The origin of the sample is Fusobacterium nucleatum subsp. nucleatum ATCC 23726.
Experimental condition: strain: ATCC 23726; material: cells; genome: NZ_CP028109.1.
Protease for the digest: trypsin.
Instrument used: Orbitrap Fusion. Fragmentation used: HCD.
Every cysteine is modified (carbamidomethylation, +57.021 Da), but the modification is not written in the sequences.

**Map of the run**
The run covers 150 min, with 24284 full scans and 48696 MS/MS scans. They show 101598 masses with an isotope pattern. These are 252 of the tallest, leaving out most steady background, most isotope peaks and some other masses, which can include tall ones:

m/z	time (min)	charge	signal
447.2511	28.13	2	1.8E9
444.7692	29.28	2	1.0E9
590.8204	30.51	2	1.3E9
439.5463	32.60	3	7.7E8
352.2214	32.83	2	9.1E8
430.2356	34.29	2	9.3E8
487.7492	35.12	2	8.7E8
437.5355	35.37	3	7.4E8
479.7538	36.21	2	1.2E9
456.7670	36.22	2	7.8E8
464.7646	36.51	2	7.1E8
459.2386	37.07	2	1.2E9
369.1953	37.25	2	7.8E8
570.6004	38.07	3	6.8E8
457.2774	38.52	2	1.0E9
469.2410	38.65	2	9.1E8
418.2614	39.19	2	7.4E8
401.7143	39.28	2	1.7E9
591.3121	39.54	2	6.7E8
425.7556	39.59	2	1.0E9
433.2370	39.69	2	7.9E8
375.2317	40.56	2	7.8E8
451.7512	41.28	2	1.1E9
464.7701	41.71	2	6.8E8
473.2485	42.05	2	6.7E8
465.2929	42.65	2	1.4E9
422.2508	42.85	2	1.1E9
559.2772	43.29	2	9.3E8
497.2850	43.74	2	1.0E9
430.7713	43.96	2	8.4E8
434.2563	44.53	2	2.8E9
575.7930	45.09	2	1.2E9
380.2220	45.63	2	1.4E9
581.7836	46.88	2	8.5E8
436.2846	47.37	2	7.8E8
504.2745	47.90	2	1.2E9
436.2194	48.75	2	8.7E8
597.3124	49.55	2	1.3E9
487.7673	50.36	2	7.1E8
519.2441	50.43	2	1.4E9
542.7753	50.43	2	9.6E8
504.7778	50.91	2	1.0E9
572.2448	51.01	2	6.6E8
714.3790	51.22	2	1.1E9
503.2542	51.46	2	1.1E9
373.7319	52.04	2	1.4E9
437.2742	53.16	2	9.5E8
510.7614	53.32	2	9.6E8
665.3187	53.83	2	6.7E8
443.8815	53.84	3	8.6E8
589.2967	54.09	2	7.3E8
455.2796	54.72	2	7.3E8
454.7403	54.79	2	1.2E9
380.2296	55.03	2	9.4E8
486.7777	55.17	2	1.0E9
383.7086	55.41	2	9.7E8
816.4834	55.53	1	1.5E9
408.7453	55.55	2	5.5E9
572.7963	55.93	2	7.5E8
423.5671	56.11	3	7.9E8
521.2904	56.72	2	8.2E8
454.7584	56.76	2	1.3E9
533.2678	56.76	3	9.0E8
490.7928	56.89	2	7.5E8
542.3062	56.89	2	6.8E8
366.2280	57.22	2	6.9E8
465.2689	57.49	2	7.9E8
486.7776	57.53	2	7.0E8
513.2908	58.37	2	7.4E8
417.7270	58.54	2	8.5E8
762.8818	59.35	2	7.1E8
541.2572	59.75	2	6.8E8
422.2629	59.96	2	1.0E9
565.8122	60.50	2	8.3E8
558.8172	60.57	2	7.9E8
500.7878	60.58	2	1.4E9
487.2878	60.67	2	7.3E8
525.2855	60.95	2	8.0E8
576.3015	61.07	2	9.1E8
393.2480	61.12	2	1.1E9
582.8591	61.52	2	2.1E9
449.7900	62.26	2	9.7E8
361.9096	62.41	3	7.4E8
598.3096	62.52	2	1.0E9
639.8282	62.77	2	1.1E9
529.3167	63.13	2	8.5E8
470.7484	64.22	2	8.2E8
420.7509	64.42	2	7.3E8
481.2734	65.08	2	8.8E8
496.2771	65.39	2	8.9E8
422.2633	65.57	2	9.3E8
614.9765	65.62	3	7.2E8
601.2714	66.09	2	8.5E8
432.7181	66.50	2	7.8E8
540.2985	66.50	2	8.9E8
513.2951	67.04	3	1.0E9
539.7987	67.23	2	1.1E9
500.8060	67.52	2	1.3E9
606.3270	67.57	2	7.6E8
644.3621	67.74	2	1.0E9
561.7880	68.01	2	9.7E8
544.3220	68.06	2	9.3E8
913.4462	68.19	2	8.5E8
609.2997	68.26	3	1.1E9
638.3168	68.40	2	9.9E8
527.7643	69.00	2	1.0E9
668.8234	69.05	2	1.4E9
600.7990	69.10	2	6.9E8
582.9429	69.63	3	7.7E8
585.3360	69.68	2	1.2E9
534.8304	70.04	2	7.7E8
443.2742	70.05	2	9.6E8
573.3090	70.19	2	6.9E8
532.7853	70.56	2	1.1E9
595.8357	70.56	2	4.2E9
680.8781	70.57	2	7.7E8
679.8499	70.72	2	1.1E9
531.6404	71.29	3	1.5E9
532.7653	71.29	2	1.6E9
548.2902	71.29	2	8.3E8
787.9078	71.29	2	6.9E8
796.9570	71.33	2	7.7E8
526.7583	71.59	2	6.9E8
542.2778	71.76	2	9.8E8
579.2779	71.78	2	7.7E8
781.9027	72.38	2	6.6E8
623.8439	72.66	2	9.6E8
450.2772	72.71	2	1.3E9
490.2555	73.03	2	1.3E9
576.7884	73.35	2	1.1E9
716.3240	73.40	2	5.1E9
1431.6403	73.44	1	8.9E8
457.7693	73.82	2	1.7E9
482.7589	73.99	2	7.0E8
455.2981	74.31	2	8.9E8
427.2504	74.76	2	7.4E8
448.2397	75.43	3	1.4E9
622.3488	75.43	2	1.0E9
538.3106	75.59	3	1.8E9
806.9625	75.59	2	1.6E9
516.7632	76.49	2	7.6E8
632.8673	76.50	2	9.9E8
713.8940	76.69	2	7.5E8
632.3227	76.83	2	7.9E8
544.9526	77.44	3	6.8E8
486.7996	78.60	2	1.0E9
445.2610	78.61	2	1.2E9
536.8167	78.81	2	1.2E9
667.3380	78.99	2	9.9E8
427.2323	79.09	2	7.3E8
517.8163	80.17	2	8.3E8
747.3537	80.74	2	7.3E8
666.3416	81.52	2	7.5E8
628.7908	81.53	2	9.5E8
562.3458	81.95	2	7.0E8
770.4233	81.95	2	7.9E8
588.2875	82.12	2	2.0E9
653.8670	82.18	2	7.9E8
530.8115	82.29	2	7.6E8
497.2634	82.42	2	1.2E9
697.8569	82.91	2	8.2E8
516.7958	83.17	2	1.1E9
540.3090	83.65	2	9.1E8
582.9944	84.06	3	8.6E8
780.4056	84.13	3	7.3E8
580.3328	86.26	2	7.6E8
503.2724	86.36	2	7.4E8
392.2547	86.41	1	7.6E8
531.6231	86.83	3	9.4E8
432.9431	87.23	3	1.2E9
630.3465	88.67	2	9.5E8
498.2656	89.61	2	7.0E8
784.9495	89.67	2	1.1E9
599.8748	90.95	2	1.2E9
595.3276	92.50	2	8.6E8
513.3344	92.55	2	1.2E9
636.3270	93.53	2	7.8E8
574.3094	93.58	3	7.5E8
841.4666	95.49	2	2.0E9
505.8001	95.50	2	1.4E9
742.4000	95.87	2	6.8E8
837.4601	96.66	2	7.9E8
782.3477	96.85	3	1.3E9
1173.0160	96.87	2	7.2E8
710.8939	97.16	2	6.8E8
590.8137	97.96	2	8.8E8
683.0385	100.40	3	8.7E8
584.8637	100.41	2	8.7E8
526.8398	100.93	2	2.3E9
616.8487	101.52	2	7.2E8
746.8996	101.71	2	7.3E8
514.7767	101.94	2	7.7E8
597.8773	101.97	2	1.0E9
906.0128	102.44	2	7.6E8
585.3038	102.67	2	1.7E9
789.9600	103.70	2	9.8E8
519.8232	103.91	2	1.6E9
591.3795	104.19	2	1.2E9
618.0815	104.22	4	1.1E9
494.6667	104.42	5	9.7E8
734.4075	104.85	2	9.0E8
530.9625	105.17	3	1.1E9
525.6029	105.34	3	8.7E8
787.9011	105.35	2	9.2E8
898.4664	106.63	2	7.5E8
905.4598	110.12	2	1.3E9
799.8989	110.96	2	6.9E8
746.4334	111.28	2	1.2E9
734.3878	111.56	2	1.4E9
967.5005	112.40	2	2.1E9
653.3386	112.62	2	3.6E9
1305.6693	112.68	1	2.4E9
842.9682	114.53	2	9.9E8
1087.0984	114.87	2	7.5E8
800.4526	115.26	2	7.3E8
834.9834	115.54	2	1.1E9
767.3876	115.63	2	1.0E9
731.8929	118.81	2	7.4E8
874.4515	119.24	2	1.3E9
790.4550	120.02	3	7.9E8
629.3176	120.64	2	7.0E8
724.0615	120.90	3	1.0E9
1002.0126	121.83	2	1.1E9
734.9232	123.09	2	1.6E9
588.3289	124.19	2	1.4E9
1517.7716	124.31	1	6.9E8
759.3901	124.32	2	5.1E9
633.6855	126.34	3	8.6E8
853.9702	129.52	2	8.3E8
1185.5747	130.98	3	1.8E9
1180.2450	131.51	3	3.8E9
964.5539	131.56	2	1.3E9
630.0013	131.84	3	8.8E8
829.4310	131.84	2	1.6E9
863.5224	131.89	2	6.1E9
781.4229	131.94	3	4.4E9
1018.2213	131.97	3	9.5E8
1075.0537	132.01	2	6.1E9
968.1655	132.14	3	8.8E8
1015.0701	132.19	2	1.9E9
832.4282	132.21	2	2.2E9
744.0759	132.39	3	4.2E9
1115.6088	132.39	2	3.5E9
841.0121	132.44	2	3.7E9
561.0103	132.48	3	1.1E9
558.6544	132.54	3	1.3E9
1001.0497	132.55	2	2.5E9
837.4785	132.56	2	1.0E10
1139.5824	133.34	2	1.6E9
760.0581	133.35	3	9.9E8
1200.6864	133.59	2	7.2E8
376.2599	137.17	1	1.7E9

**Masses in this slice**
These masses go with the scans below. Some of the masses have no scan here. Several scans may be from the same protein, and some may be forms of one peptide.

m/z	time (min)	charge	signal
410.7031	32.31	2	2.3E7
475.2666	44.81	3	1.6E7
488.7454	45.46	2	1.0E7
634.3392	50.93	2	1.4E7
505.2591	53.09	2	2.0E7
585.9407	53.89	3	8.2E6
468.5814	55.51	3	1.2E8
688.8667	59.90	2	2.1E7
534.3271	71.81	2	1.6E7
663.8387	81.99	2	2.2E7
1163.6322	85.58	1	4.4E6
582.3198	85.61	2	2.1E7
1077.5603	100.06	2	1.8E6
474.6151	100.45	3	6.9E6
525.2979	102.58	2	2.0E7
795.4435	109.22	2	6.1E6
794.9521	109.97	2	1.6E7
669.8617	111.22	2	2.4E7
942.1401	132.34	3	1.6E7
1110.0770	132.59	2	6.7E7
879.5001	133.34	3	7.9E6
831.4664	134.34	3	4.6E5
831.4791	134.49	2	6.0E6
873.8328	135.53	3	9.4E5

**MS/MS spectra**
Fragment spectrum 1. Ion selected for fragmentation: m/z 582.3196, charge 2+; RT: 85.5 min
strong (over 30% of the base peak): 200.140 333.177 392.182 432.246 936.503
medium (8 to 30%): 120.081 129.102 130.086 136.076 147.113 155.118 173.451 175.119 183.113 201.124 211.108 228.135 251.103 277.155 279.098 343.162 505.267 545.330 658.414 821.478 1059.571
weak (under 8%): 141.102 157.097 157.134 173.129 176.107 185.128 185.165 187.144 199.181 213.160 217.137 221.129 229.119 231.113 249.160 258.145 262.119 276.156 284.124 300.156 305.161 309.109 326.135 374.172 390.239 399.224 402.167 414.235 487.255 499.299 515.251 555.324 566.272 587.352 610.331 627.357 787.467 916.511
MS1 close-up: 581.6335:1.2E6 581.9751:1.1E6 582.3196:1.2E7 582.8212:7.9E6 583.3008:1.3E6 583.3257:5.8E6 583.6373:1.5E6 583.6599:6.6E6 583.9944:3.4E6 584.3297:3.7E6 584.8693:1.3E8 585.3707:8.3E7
Sequence: NLDYLIVGEK - near certain, 99%
From: DNA ligase (ligA, Q8RI94)
Peak labels:
ion	m/z
a2	200.140
y4	432.246
internal-LDY	392.182
y3	333.177
y8	936.503
y5	545.330
b2	228.135
internal-DY	279.098
y1	147.113
y7	821.478
y6	658.414
y1-H2O	129.102
imm(Y)	136.076
b2-NH3	211.108
internal-LDYL	505.267
b3	343.162
internal-YL	277.155
y1-NH3	130.086
internal-LD-CO	201.124
internal-DY-CO	251.103
internal-IV-CO	185.165
y2-H2O	258.145
internal-LD	229.119
internal-YL-CO	249.160
y2	276.156
internal-YLI	390.239
internal-IVGE	399.224
b3-NH3	326.135
y4-H2O	414.235
internal-IV	213.160
internal-VG	157.097

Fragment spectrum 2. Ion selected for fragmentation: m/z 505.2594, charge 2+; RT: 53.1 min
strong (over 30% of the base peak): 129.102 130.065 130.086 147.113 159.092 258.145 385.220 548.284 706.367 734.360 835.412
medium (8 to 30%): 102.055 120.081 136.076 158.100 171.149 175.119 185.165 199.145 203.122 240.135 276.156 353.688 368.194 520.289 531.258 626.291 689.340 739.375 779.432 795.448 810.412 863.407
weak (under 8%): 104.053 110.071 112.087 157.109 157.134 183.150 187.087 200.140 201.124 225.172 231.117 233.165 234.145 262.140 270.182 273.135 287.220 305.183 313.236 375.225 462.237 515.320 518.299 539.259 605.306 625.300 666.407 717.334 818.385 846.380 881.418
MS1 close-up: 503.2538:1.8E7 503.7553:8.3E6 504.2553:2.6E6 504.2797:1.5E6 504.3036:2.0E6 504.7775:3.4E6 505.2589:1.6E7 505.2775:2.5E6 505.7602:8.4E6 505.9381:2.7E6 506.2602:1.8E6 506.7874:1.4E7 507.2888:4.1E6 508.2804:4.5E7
Sequence: RIDYWEK - near certain, 99%
From: DNA ligase (ligA, Q8RI94) (or a close relative)
Peak labels:
ion	m/z
b3	385.220
b4	548.284
imm(W)	159.092
y1-H2O	129.102
a5	706.367
y1-NH3	130.086
b5	734.360
y1	147.113
a6	835.412
y2-H2O	258.145
b6	863.407
imm(E)	102.055
b3-NH3	368.194
imm(Y)	136.076
y2	276.156
b4-NH3	531.258
a4	520.289
imm(R-NH3)	112.087
b5-NH3	717.334
y3	462.237
y4	625.300
b6-NH3	846.380
Probably mixed in: VVALSGGYSR (2+), giving y1 175.119, b2 199.145, b3 270.182, y5 539.259, y6 626.291, y7 739.375, y8 810.412

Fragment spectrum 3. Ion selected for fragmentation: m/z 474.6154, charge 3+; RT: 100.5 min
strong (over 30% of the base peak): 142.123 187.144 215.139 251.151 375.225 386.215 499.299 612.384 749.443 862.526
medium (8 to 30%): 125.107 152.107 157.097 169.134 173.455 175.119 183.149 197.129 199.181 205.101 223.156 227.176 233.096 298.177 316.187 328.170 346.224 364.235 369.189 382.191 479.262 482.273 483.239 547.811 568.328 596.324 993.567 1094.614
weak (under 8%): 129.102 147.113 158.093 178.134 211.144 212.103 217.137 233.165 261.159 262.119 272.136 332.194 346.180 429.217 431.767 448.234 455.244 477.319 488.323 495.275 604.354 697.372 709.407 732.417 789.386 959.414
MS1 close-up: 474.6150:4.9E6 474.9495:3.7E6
Sequence: LTITMLHILPNR - near certain, 99%
From: Uncharacterized protein (HMPREF0397_1124, D5RD39)
Peak labels:
ion	m/z
a2	187.144
y5	612.384
y6	749.443
y4	499.299
y3	386.215
y6 2+	375.225
b2	215.139
y7	862.526
internal-LH	251.151
y3-NH3	369.189
internal-LH-CO	223.156
b2-H2O	197.129
y1	175.119
y9	1094.614
internal-LHI	364.235
internal-TM	233.096
internal-TIT	316.187
internal-TMLH	483.239
y8	993.567
internal-ITM-H2O	328.170
internal-TM-CO	205.101
internal-IL-CO	199.181
internal-MLH	382.191
internal-TIT-H2O	298.177
y9 2+	547.811
internal-IL	227.176
internal-LP-CO	183.149
y4-NH3	482.273
y7 2+	431.767
internal-ITM	346.180
y2-NH3	272.136
internal-LP	211.144
internal-PN	212.103
y6-NH3	732.417
y10 2+	604.354
internal-MLHI	495.275
y1-NH3	158.093
internal-LHIL	477.319

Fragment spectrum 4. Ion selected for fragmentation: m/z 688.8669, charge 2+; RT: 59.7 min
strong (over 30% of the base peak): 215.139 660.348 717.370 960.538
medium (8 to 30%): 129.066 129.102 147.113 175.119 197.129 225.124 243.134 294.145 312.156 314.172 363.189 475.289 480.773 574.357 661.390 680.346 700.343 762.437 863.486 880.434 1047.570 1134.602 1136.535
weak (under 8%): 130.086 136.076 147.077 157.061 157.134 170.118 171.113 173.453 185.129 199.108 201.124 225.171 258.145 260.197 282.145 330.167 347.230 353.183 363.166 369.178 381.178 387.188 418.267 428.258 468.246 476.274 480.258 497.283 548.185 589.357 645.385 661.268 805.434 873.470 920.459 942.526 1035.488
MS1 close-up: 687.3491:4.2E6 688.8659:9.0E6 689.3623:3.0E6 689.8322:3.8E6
Sequence: EISSPTTSVGASLK - near certain, 99%
From: DNA ligase (ligA, Q8RI94)
Peak labels:
ion	m/z
a2	215.139
y10	960.538
y5	475.289
b2	243.134
y12	1134.602
y8	762.437
y9	863.486
y7	661.390
b3-H2O	312.156
b2-H2O	225.124
y10 2+	480.773
y1	147.113
internal-GA	129.066
y6	574.357
y11	1047.570
y1-H2O	129.102
y3	347.230
y2	260.197
internal-PT-CO	171.113
y10-H2O	942.526
internal-PT	199.108
y4	418.267
y1-NH3	130.086
b3	330.167
internal-IS	201.124
internal-SPTT	387.188
Probably mixed in: RLFNADYPPQR (2+), giving y1 175.119, y4 497.283, y5 660.348, b6 717.370, b7 880.434

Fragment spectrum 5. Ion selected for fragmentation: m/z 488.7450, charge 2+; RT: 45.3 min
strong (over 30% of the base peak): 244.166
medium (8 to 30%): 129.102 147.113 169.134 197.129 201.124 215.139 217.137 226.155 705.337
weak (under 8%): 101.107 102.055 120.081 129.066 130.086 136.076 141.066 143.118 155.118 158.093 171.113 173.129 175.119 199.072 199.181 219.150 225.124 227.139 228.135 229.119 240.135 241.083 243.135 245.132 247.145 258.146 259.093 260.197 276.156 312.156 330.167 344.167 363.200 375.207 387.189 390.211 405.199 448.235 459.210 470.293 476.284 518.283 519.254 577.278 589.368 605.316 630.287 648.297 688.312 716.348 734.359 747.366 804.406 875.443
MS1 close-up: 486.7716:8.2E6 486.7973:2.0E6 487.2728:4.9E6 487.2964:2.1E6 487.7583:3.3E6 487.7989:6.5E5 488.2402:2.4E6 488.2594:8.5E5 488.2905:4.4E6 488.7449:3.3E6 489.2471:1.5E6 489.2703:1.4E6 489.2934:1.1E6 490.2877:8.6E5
Sequence: ELESLEEK - near certain, 99%
From: DNA ligase (ligA, Q8RI94)
Peak labels:
ion	m/z
y1-H2O	129.102
y1	147.113
a2	215.139
a1	102.055
y3-H2O	387.189
y2-H2O	258.146
y2	276.156
y5	605.316
y1-NH3	130.086
b2	243.135
y6	734.359
b2-H2O	225.124
y3	405.199
y6-H2O	716.348
y4	518.283
internal-LES-H2O	312.156
imm(K)	101.107
internal-LES	330.167
b4	459.210

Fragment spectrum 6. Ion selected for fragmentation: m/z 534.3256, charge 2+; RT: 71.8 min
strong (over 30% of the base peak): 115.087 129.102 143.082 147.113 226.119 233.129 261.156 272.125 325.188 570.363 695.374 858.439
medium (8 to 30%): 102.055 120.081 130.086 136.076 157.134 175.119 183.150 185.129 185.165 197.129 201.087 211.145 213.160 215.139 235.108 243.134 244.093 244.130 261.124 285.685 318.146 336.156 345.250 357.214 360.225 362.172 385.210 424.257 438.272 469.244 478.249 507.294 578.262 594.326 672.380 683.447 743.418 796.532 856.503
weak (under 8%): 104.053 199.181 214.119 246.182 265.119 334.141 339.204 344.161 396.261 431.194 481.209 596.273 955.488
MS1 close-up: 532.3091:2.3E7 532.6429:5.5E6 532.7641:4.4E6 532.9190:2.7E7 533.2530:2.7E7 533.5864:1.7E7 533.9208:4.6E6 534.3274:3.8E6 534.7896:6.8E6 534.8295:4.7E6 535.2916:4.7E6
Sequence: AAEIIPQVVK - near certain, 99%
From: DNA ligase (ligA, Q8RI94)
Peak labels:
ion	m/z
y5	570.363
b2	143.082
internal-PQV	325.188
y1-H2O	129.102
b3	272.125
a2	115.087
y1	147.113
y6	683.447
internal-PQVV	424.257
y1-NH3	130.086
imm(E)	102.055
y3	345.250
a3	244.130
b4	385.210
internal-IPQV	438.272
y7	796.532
y5 2+	285.685
a4	357.214
internal-IPQ	339.204
y2	246.182
Probably mixed in: LPYTSFVNK (2+), giving b2 211.145, y2 261.156, y3 360.225, y4 507.294, y5 594.326, y6 695.374, y7 858.439, y8 955.488

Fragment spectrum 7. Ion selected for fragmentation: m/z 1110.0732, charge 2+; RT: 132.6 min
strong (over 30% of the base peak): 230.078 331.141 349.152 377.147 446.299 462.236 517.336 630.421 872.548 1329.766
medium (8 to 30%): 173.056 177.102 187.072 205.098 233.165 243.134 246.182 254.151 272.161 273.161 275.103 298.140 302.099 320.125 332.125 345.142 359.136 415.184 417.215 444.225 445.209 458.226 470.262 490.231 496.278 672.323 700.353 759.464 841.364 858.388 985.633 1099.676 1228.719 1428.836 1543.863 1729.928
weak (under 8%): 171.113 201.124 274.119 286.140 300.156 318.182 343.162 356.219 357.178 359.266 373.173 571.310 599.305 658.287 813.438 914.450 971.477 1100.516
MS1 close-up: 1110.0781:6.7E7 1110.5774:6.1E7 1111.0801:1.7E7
Sequence: GDGFIGEDVTENILEIASIVK - near certain, 99%
From: DNA ligase (ligA, Q8RI94)
Peak labels:
ion	m/z
a4	349.152
b4	377.147
y5	517.336
y8	872.548
b3	230.078
y12	1329.766
y4	446.299
y6	630.421
a5	462.236
y7	759.464
y2	246.182
internal-GF-CO	177.102
internal-GED	302.099
y16	1729.928
y10	1099.676
internal-IGED	415.184
y11	1228.719
internal-IAS-H2O	254.151
y14	1543.863
b4-H2O	359.136
internal-TEN	345.142
internal-ENIL	470.262
b2	173.056
internal-TENI	458.226
b5	490.231
internal-GF	205.098
y13	1428.836
y9	985.633
internal-DGF	320.125
internal-LE	243.134
internal-IAS	272.161
internal-GE	187.072
internal-VT	201.124
internal-ILE	356.219
y3	359.266
internal-ENI	357.178
internal-GFI	318.182
internal-IG	171.113
b7-H2O	658.287
internal-IGE	300.156

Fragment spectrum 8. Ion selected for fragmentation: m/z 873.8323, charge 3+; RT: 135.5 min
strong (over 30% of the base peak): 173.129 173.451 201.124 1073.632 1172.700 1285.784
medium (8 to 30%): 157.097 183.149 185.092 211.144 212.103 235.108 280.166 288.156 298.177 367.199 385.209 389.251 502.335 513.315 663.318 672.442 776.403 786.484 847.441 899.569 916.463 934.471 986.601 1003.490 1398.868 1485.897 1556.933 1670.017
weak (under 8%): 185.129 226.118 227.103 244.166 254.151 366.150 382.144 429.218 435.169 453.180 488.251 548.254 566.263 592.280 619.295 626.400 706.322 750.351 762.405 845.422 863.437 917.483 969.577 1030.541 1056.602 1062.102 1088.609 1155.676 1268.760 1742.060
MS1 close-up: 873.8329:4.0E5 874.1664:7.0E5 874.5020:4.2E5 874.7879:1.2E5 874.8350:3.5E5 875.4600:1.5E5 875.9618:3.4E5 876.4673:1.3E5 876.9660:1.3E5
Sequence: SISPLSMYALASILVSSLNGLINKK - near certain, 99%
From: Uncharacterized protein (HMPREF0397_1124, D5RD39)
Peak labels:
ion	m/z
a2	173.129
y10	1073.632
y11	1172.700
b2	201.124
y12	1285.784
internal-ISP	298.177
y14	1485.897
internal-PL-CO	183.149
y7	786.484
y3	389.251
b3	288.156
y9	986.601
internal-SP	185.092
b4	385.209
y15	1556.933
b4-H2O	367.199
y6	672.442
internal-ISP-H2O	280.166
internal-PLSMYA	663.318
y4	502.335
internal-YA	235.108
y8	899.569
y16	1670.017
internal-SP-CO	157.097
y13	1398.868
internal-PL	211.144
y10-NH3	1056.602
internal-SMYA	453.180
internal-PLSMY	592.280
internal-MYA	366.150
internal-AL	185.129
y9-NH3	969.577
internal-PLSM	429.218
internal-SMY	382.144
y12-NH3	1268.760
y11-NH3	1155.676

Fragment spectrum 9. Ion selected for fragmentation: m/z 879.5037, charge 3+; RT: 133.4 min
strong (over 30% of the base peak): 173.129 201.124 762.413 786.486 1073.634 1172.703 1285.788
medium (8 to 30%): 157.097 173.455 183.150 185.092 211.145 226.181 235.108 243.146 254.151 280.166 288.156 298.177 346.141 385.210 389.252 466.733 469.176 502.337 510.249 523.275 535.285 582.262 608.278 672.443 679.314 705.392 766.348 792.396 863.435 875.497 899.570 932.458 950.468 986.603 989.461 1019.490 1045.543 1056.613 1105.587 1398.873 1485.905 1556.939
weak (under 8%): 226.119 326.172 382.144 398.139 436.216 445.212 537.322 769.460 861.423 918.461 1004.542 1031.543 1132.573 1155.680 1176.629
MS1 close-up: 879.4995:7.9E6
Sequence: SISPLSM[+15.9949]YALASILVSSLNGLINKK at M+1 - very likely, 90%
From: Uncharacterized protein (HMPREF0397_1124, D5RD39)
Peak labels:
ion	m/z
a2	173.129
y10	1073.634
b2	201.124
y11	1172.703
y12	1285.788
y7	786.486
y3	389.252
y9	986.603
y4	502.337
y6	672.443
internal-PL-CO	183.150
internal-ISP	298.177
y14	1485.905
y15	1556.939
y8	899.570
internal-PLSM[+15.9949]YA	679.314
b3	288.156
internal-SP	185.092
y10-NH3	1056.613
internal-PL	211.145
internal-YA	235.108
internal-ISP-H2O	280.166
internal-SM[+15.9949]YA	469.176
y13	1398.873
internal-PLSM[+15.9949]Y	608.278
b4	385.210
internal-NK	243.146
internal-SP-CO	157.097
y7-NH3	769.460
internal-SM[+15.9949]Y	398.139
y11-NH3	1155.680
internal-PLSM[+15.9949]	445.212
internal-M[+15.9949]YA	382.144
b11-H2O	1132.573
y10 2+	537.322

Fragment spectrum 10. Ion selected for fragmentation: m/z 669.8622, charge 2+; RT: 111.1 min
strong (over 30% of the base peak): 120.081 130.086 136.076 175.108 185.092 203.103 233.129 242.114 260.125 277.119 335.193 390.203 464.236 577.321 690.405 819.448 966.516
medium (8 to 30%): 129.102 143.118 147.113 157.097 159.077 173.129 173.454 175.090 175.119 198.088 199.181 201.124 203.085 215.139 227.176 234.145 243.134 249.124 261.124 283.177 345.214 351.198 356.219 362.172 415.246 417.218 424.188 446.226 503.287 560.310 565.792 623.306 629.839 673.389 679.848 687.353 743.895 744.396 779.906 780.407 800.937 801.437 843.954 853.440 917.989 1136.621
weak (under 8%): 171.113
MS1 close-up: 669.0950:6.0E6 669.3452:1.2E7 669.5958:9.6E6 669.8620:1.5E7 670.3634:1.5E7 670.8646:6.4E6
Sequence: TTGIFELLETSK - near certain, 99%
From: DNA ligase (ligA, Q8RI94)
Peak labels:
ion	m/z
b3-H2O	242.114
y8	966.516
imm(F)	120.081
y1-NH3	130.086
a2	175.108
y3	335.193
y5	577.321
b2-H2O	185.092
b2	203.103
internal-FE	277.119
y6	690.405
y4	464.236
b3	260.125
internal-IFE	390.203
y7	819.448
y10	1136.621
internal-GI-CO	143.118
y4-H2O	446.226
y2	234.145
b7-H2O	744.396
internal-EL	243.134
y1	147.113
internal-LL-CO	199.181
y1-H2O	129.102
y7-H2O	801.437
internal-LL	227.176
internal-EL-CO	215.139
internal-FE-CO	249.124
internal-ELL	356.219
internal-TG	159.077
internal-IFEL	503.287
internal-GI	171.113

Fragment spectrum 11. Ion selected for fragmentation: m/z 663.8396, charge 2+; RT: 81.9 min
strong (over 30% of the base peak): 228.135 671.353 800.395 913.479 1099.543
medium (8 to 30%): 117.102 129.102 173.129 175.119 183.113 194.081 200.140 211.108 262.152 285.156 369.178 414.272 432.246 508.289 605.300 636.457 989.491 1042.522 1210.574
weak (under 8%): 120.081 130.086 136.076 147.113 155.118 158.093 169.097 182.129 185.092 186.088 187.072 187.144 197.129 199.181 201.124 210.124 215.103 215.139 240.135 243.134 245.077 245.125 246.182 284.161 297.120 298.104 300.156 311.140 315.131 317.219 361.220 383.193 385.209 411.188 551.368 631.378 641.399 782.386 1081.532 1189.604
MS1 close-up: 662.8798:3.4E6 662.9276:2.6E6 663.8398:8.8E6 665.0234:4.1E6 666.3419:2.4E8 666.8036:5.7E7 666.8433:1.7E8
Sequence: VQGEIEYFVSR - near certain, 99%
From: DNA ligase (ligA, Q8RI94)
Peak labels:
ion	m/z
y9	1099.543
y5	671.353
y7	913.479
y6	800.395
b2	228.135
b2-NH3	211.108
a2	200.140
y4	508.289
y1	175.119
y10-H2O 2+	605.300
y10-NH3	1210.574
b3	285.156
y8	1042.522
y2	262.152
internal-QGE	315.131
y3	361.220
internal-EI-CO	215.139
imm(Y)	136.076
imm(F)	120.081
internal-QG	186.088
internal-EI	243.134
y9-H2O	1081.532
y6-H2O	782.386
y2-NH3	245.125
internal-GEI	300.156
b2-H2O	210.124
internal-GE	187.072
internal-QGE-H2O	297.120
internal-YF	311.140
y1-NH3	158.093

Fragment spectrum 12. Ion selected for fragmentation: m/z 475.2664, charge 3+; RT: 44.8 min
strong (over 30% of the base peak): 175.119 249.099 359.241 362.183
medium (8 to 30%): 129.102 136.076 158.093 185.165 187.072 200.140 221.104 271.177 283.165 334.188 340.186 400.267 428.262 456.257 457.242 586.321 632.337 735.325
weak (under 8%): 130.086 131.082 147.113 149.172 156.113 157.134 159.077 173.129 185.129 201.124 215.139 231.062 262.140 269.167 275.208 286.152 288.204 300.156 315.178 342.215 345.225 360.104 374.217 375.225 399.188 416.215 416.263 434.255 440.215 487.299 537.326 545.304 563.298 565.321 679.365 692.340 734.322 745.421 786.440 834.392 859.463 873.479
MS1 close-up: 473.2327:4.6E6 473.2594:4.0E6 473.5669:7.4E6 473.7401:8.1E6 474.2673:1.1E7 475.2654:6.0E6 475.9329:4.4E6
Sequence: RASLHNISEIQR - near certain, 99%
From: DNA ligase (ligA, Q8RI94)
Peak labels:
ion	m/z
y1	175.119
b4	428.262
y5	632.337
a4	400.267
b6 2+	340.186
b5 2+	283.165
b3 2+	158.093
b5	565.321
y7	859.463
y6	745.421
y3	416.263
y4	545.304
y2-NH3	286.152
a5	537.326
b3	315.178
b6	679.365

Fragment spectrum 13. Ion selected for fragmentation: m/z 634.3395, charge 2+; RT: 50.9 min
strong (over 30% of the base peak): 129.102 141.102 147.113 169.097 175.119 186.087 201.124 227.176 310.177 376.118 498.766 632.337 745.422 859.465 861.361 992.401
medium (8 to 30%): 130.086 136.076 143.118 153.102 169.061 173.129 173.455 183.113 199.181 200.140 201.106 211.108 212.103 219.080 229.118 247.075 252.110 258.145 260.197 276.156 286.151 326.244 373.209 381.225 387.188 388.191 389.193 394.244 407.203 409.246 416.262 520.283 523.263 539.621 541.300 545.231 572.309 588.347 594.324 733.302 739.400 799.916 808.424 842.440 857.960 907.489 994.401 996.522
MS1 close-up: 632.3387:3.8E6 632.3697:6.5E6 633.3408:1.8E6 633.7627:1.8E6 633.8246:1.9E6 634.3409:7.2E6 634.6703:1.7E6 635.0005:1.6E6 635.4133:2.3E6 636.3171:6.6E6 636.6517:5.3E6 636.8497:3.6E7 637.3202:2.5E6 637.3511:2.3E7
Against scan 12, this peptide measures about 156.11 Da lighter. Shared peaks include scan 12's y1, y3, y5, y6 and y7. Shifted by that mass: scan 12's b6 to 523.263 (b5 here).
Sequence: ASLHNISEIQR - near certain, 99%
From: DNA ligase (ligA, Q8RI94)
Peak labels:
ion	m/z
y7	859.465
y1	175.119
y5	632.337
y6	745.422
y8 2+	498.766
y8	996.522
y3	416.262
y7-NH3	842.440
b5	523.263
y2-NH3	286.151
Probably mixed in: EVMPAPTPAPEK (2+), giving y1 147.113, b2 229.118, y2 276.156, y3 373.209, y5 541.300, y7 739.400, y9 907.489

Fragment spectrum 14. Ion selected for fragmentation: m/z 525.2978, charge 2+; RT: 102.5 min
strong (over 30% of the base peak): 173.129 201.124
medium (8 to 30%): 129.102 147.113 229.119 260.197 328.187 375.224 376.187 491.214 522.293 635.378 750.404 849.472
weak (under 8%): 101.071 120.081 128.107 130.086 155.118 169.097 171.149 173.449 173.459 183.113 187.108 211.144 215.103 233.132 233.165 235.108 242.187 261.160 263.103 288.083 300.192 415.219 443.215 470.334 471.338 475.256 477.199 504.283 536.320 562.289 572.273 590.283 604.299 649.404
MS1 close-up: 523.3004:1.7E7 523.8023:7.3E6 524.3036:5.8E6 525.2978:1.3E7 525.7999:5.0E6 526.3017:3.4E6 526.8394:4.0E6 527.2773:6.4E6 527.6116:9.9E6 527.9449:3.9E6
Sequence: TVVDIFDLK - near certain, 99%
From: DNA ligase (ligA, Q8RI94)
Peak labels:
ion	m/z
a2	173.129
b2	201.124
y2	260.197
y7	849.472
internal-DIF	376.187
y6	750.404
y1-H2O	129.102
y5	635.378
y3	375.224
internal-DI	229.119
y4	522.293
y1	147.113
internal-VDI	328.187
internal-DIFD	491.214
imm(F)	120.081
internal-FD	263.103
internal-VD	215.103
y1-NH3	130.086
internal-FD-CO	235.108
y2-H2O	242.187
b3	300.192
b2-H2O	183.113
internal-VD-CO	187.108
internal-IF	261.160
internal-VDIF	475.256
y4-H2O	504.283
internal-IF-CO	233.165
b4	415.219

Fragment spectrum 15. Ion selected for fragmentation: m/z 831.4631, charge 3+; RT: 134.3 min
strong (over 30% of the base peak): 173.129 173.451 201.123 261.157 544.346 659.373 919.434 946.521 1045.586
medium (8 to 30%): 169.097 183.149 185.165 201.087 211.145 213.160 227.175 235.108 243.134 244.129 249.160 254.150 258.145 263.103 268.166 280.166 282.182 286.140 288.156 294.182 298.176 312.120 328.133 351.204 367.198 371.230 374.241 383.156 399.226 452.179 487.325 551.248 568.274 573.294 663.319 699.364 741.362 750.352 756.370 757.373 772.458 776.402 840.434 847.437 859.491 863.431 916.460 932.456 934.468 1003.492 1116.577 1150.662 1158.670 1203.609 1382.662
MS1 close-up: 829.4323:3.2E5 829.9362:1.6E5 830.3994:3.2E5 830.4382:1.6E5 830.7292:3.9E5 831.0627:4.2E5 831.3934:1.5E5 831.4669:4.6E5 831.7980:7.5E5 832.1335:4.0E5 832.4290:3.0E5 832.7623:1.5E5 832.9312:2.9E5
Relative to scan 8, this peptide measures about 127.11 Da lighter. Shared peaks include scan 8's b2 and b3. Shifted by that mass: scan 8's y7 to 659.373 (y6 here), y8 to 772.458 (y7 here), y9 to 859.491 (y8 here), y10 to 946.521 (y9 here), y11 to 1045.586 (y10 here).
Sequence: SISPLSMYALASILVSSLN[+0.9840]GLINK - near certain, 99%
From: Uncharacterized protein (HMPREF0397_1124, D5RD39)
Peak labels:
ion	m/z
a2	173.129
y6	659.373
b2	201.123
y9	946.521
y2	261.157
y5	544.346
y10	1045.586
y8	859.491
y11	1158.670
internal-LN[+0.9840]G	286.140
b3	288.156
y7	772.458
internal-LV-CO	185.165
internal-ISP	298.176
y3	374.241
internal-PL-CO	183.149
b9-H2O	932.456
y4	487.325
internal-ISP-H2O	280.166
internal-LV	213.160
internal-PL	211.145
b4-H2O	367.198
b12-H2O	1203.609
internal-YA	235.108
internal-LN[+0.9840]GL	399.226
internal-IL	227.175
internal-PLSMYA	663.319
y2-NH3	244.129
b11-H2O	1116.577

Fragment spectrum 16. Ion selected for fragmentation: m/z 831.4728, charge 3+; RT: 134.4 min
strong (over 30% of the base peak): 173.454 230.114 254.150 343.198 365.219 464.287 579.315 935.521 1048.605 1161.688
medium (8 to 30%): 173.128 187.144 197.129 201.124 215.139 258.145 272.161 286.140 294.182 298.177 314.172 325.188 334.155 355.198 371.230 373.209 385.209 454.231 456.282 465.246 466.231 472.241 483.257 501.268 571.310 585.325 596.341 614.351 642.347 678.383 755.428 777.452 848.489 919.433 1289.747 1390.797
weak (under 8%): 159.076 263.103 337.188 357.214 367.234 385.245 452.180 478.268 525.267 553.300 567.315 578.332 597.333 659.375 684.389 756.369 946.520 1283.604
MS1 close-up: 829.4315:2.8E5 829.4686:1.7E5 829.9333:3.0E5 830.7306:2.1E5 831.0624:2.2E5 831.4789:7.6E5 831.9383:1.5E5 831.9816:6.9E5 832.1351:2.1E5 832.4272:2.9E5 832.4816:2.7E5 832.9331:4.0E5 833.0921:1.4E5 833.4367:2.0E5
Sequence: unknown

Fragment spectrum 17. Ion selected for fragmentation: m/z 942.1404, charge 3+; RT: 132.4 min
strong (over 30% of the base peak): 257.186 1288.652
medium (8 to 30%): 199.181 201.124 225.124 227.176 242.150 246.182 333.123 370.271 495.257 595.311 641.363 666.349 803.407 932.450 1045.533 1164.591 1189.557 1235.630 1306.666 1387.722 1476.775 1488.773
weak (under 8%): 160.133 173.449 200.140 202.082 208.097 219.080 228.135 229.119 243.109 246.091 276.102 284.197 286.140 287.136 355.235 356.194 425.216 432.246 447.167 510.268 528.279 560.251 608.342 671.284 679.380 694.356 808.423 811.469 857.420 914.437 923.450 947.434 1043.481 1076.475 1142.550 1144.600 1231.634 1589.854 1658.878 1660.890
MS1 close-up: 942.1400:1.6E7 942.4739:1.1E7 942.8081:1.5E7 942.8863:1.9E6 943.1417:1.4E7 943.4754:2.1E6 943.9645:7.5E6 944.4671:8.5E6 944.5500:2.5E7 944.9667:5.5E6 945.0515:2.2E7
Sequence: LQNSMNIFSMGLTVGSVLEHAYGEVK - near certain, 99%
From: Uncharacterized protein (HMPREF0397_1124, D5RD39)
Peak labels:
ion	m/z
y12	1288.652
b2	242.150
y7	803.407
y6	666.349
y9	1045.533
y5	595.311
y13	1387.722
y14	1488.773
y8	932.450
b2-NH3	225.124
internal-NSM	333.123
y2	246.182
internal-GEV	286.140
internal-NSMN	447.167
y4	432.246
y16	1658.878
y11	1231.634
b6-NH3	671.284
b3	356.194
y8-H2O	914.437
internal-SMG	276.102
y10	1144.600
b4-H2O	425.216

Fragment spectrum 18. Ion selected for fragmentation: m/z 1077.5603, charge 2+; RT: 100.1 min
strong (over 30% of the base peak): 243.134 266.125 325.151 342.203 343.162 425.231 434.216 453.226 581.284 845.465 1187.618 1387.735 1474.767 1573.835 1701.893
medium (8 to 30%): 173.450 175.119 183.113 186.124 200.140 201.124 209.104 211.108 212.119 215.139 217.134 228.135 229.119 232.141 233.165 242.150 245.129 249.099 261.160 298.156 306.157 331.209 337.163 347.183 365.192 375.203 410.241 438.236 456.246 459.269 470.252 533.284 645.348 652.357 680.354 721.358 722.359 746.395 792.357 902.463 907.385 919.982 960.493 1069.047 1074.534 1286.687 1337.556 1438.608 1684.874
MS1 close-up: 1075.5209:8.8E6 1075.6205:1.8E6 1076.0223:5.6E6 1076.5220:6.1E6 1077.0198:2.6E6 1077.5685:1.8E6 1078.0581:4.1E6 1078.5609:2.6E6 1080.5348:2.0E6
Sequence: FPAHQVSTVLNDVTWQVGR - near certain, 99%
From: DNA ligase (ligA, Q8RI94)
Peak labels:
ion	m/z
y13	1474.767
y14	1573.835
y7	845.465
y10	1187.618
b5	581.284
internal-HQ	266.125
b4	453.226
y15	1701.893
a4	425.231
internal-PAHQ	434.216
y12	1387.735
y9	1074.534
b6	680.354
y11	1286.687
internal-QV-CO	200.140
internal-TV	201.124
y6	746.395
internal-PAH	306.157
a6	652.357
y15-NH3	1684.874
internal-TV-H2O	183.113
internal-QV	228.135
a2	217.134
internal-PAHQV	533.284
y4	459.269
y5	645.348
internal-HQV	365.192
y2	232.141
y1	175.119
y8	960.493
internal-AH	209.104
b2	245.129
y16 2+	919.982
internal-AHQ	337.163
b3-H2O	298.156
p-NH3 2+	1069.047
y3	331.209
Probably mixed in: EVNIFLTSDDLDCNEELK (2+), giving b2 229.119, b3 343.162, b4 456.246, y6 792.357, y7 907.385, y11 1337.556, y12 1438.608

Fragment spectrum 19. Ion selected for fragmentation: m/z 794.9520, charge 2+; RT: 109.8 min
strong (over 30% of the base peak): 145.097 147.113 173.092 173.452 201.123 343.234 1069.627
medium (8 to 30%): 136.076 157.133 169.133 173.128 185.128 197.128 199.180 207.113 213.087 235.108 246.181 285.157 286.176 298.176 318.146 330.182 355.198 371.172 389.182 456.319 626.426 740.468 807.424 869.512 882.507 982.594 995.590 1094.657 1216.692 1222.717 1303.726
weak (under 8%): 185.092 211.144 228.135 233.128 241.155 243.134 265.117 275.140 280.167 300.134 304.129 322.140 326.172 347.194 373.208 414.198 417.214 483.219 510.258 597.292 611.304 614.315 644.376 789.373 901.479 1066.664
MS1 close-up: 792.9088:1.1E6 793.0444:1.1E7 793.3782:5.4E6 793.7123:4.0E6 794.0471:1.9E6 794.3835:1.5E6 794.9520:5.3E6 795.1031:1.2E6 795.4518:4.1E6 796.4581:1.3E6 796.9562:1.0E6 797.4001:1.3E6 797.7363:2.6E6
Sequence: TAISFSIENGLLPVK - near certain, 99%
From: Uncharacterized protein (HMPREF0397_1124, D5RD39)
Peak labels:
ion	m/z
y3	343.234
b2	173.092
a2	145.097
y1	147.113
y10	1069.627
internal-IS	201.123
y4	456.319
y12	1303.726
internal-PV-CO	169.133
internal-PV	197.128
y8	869.512
internal-SF-CO	207.113
b4-H2O	355.198
y7	740.468
y2	246.181
y11	1216.692
internal-AI-CO	157.133
b3	286.176
internal-SF	235.108
y9	982.594
y6	626.426
internal-NGL	285.157
internal-AI	185.128
internal-IS-CO	173.128
b4	373.208
internal-SFS	322.140
internal-SFS-H2O	304.129
internal-IENG	414.198
internal-IE	243.134
internal-LP	211.144

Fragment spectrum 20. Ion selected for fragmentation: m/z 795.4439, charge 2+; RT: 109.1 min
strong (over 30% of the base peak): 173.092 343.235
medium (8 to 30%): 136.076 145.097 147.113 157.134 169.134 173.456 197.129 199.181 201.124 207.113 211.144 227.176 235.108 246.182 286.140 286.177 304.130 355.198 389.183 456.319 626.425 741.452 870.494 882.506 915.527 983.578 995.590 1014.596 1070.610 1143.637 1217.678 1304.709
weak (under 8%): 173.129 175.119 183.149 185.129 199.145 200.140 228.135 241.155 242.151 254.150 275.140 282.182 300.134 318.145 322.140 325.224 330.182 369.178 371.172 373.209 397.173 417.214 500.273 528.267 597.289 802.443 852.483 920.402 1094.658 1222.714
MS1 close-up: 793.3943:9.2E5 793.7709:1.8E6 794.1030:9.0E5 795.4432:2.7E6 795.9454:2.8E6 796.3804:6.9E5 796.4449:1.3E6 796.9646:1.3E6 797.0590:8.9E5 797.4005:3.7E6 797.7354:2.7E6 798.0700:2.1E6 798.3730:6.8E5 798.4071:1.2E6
Against scan 19, this peptide measures about 0.98 Da heavier. Recurring here: scan 19's b2, b3, b4, y1, y2, y3, y4 and y6. Shifted by that mass: scan 19's y7 to 741.452, y8 to 870.494, y9 to 983.578, y10 to 1070.610, y11 to 1217.678.
Sequence: TAISFSIEN[+0.9840]GLLPVK - near certain, 99%
From: Uncharacterized protein (HMPREF0397_1124, D5RD39)
Peak labels:
ion	m/z
y3	343.235
b2	173.092
y6	626.425
y7	741.452
y1	147.113
y8	870.494
y10	1070.610
a2	145.097
y4	456.319
internal-LL-CO	199.181
internal-PV	197.129
y12	1304.709
internal-IS	201.124
b4-H2O	355.198
internal-LL	227.176
y2	246.182
internal-PV-CO	169.134
y9	983.578
b3	286.177
internal-SF-CO	207.113
internal-SF	235.108
y11	1217.678
internal-AI-CO	157.134
internal-SFS-H2O	304.130
internal-LP	211.144
internal-N[+0.9840]GL	286.140
internal-LP-CO	183.149
internal-IS-CO	173.129
y8-H2O	852.483
b4	373.209
internal-AI	185.129
internal-SFS	322.140
y3-H2O	325.224

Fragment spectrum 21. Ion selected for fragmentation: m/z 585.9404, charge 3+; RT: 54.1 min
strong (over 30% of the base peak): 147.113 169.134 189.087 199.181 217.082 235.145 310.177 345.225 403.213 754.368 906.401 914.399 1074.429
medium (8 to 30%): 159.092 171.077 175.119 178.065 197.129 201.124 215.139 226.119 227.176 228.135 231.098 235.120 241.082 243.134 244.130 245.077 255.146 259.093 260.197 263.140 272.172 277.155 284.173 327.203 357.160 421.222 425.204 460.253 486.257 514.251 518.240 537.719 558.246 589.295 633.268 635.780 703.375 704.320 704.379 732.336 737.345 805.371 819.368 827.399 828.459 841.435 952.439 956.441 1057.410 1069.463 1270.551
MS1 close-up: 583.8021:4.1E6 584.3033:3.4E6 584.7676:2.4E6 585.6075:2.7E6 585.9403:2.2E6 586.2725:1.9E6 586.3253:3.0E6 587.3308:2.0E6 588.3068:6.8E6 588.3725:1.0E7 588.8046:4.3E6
Sequence: IIEEPVCCPVCNHK at M+1 - near certain, 99%
From: a variant or close relative of DNA ligase (ligA, Q8RI94)
Peak labels:
ion	m/z
a2	199.181
y6	754.368
y8	1074.429
y7	914.399
y1	147.113
y4	558.246
internal-PVC	357.160
y10 2+	635.780
b2	227.176
y6-NH3	737.345
y2	284.173
y10	1270.551
y8-NH3	1057.410
y8 2+	537.719

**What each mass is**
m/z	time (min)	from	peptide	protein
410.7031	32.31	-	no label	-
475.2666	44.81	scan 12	RASLHNISEIQR	ligA
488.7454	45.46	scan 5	ELESLEEK	ligA
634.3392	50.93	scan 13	ASLHNISEIQR	ligA
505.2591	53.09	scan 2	RIDYWEK	ligA (or a close relative)
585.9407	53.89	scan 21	IIEEPVCCPVCNHK at M+1	a variant or close relative of ligA
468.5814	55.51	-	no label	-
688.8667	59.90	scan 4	EISSPTTSVGASLK	ligA
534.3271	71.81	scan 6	AAEIIPQVVK	ligA
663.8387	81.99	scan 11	VQGEIEYFVSR	ligA
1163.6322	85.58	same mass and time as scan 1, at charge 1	NLDYLIVGEK	ligA
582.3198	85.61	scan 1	NLDYLIVGEK	ligA
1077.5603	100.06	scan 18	FPAHQVSTVLNDVTWQVGR	ligA
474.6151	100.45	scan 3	LTITMLHILPNR	Uncharacterized protein (D5RD39)
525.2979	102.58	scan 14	TVVDIFDLK	ligA
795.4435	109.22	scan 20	TAISFSIEN[+0.9840]GLLPVK	Uncharacterized protein (D5RD39)
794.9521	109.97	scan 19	TAISFSIENGLLPVK	Uncharacterized protein (D5RD39)
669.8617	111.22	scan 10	TTGIFELLETSK	ligA
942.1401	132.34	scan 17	LQNSMNIFSMGLTVGSVLEHAYGEVK	Uncharacterized protein (D5RD39)
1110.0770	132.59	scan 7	GDGFIGEDVTENILEIASIVK	ligA
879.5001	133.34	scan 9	SISPLSM[+15.9949]YALASILVSSLNGLINKK at M+1	Uncharacterized protein (D5RD39)
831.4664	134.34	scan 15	SISPLSMYALASILVSSLN[+0.9840]GLINK	Uncharacterized protein (D5RD39)
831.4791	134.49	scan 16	no label	-
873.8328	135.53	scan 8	SISPLSMYALASILVSSLNGLINKK	Uncharacterized protein (D5RD39)

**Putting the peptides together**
- Scans 1, 2, 4, 5, 6, 7, 10, 11, 12, 13, 14, 18 and 21: 13 peptides of DNA ligase (ligA, Q8RI94) or of its close relatives.
- Scans 3, 8, 9, 15, 17, 19 and 20: 5 peptides of Uncharacterized protein (HMPREF0397_1124, D5RD39). These scans cover residues 4-15, 70-84, 93-117 and 121-146 of its 250 residues.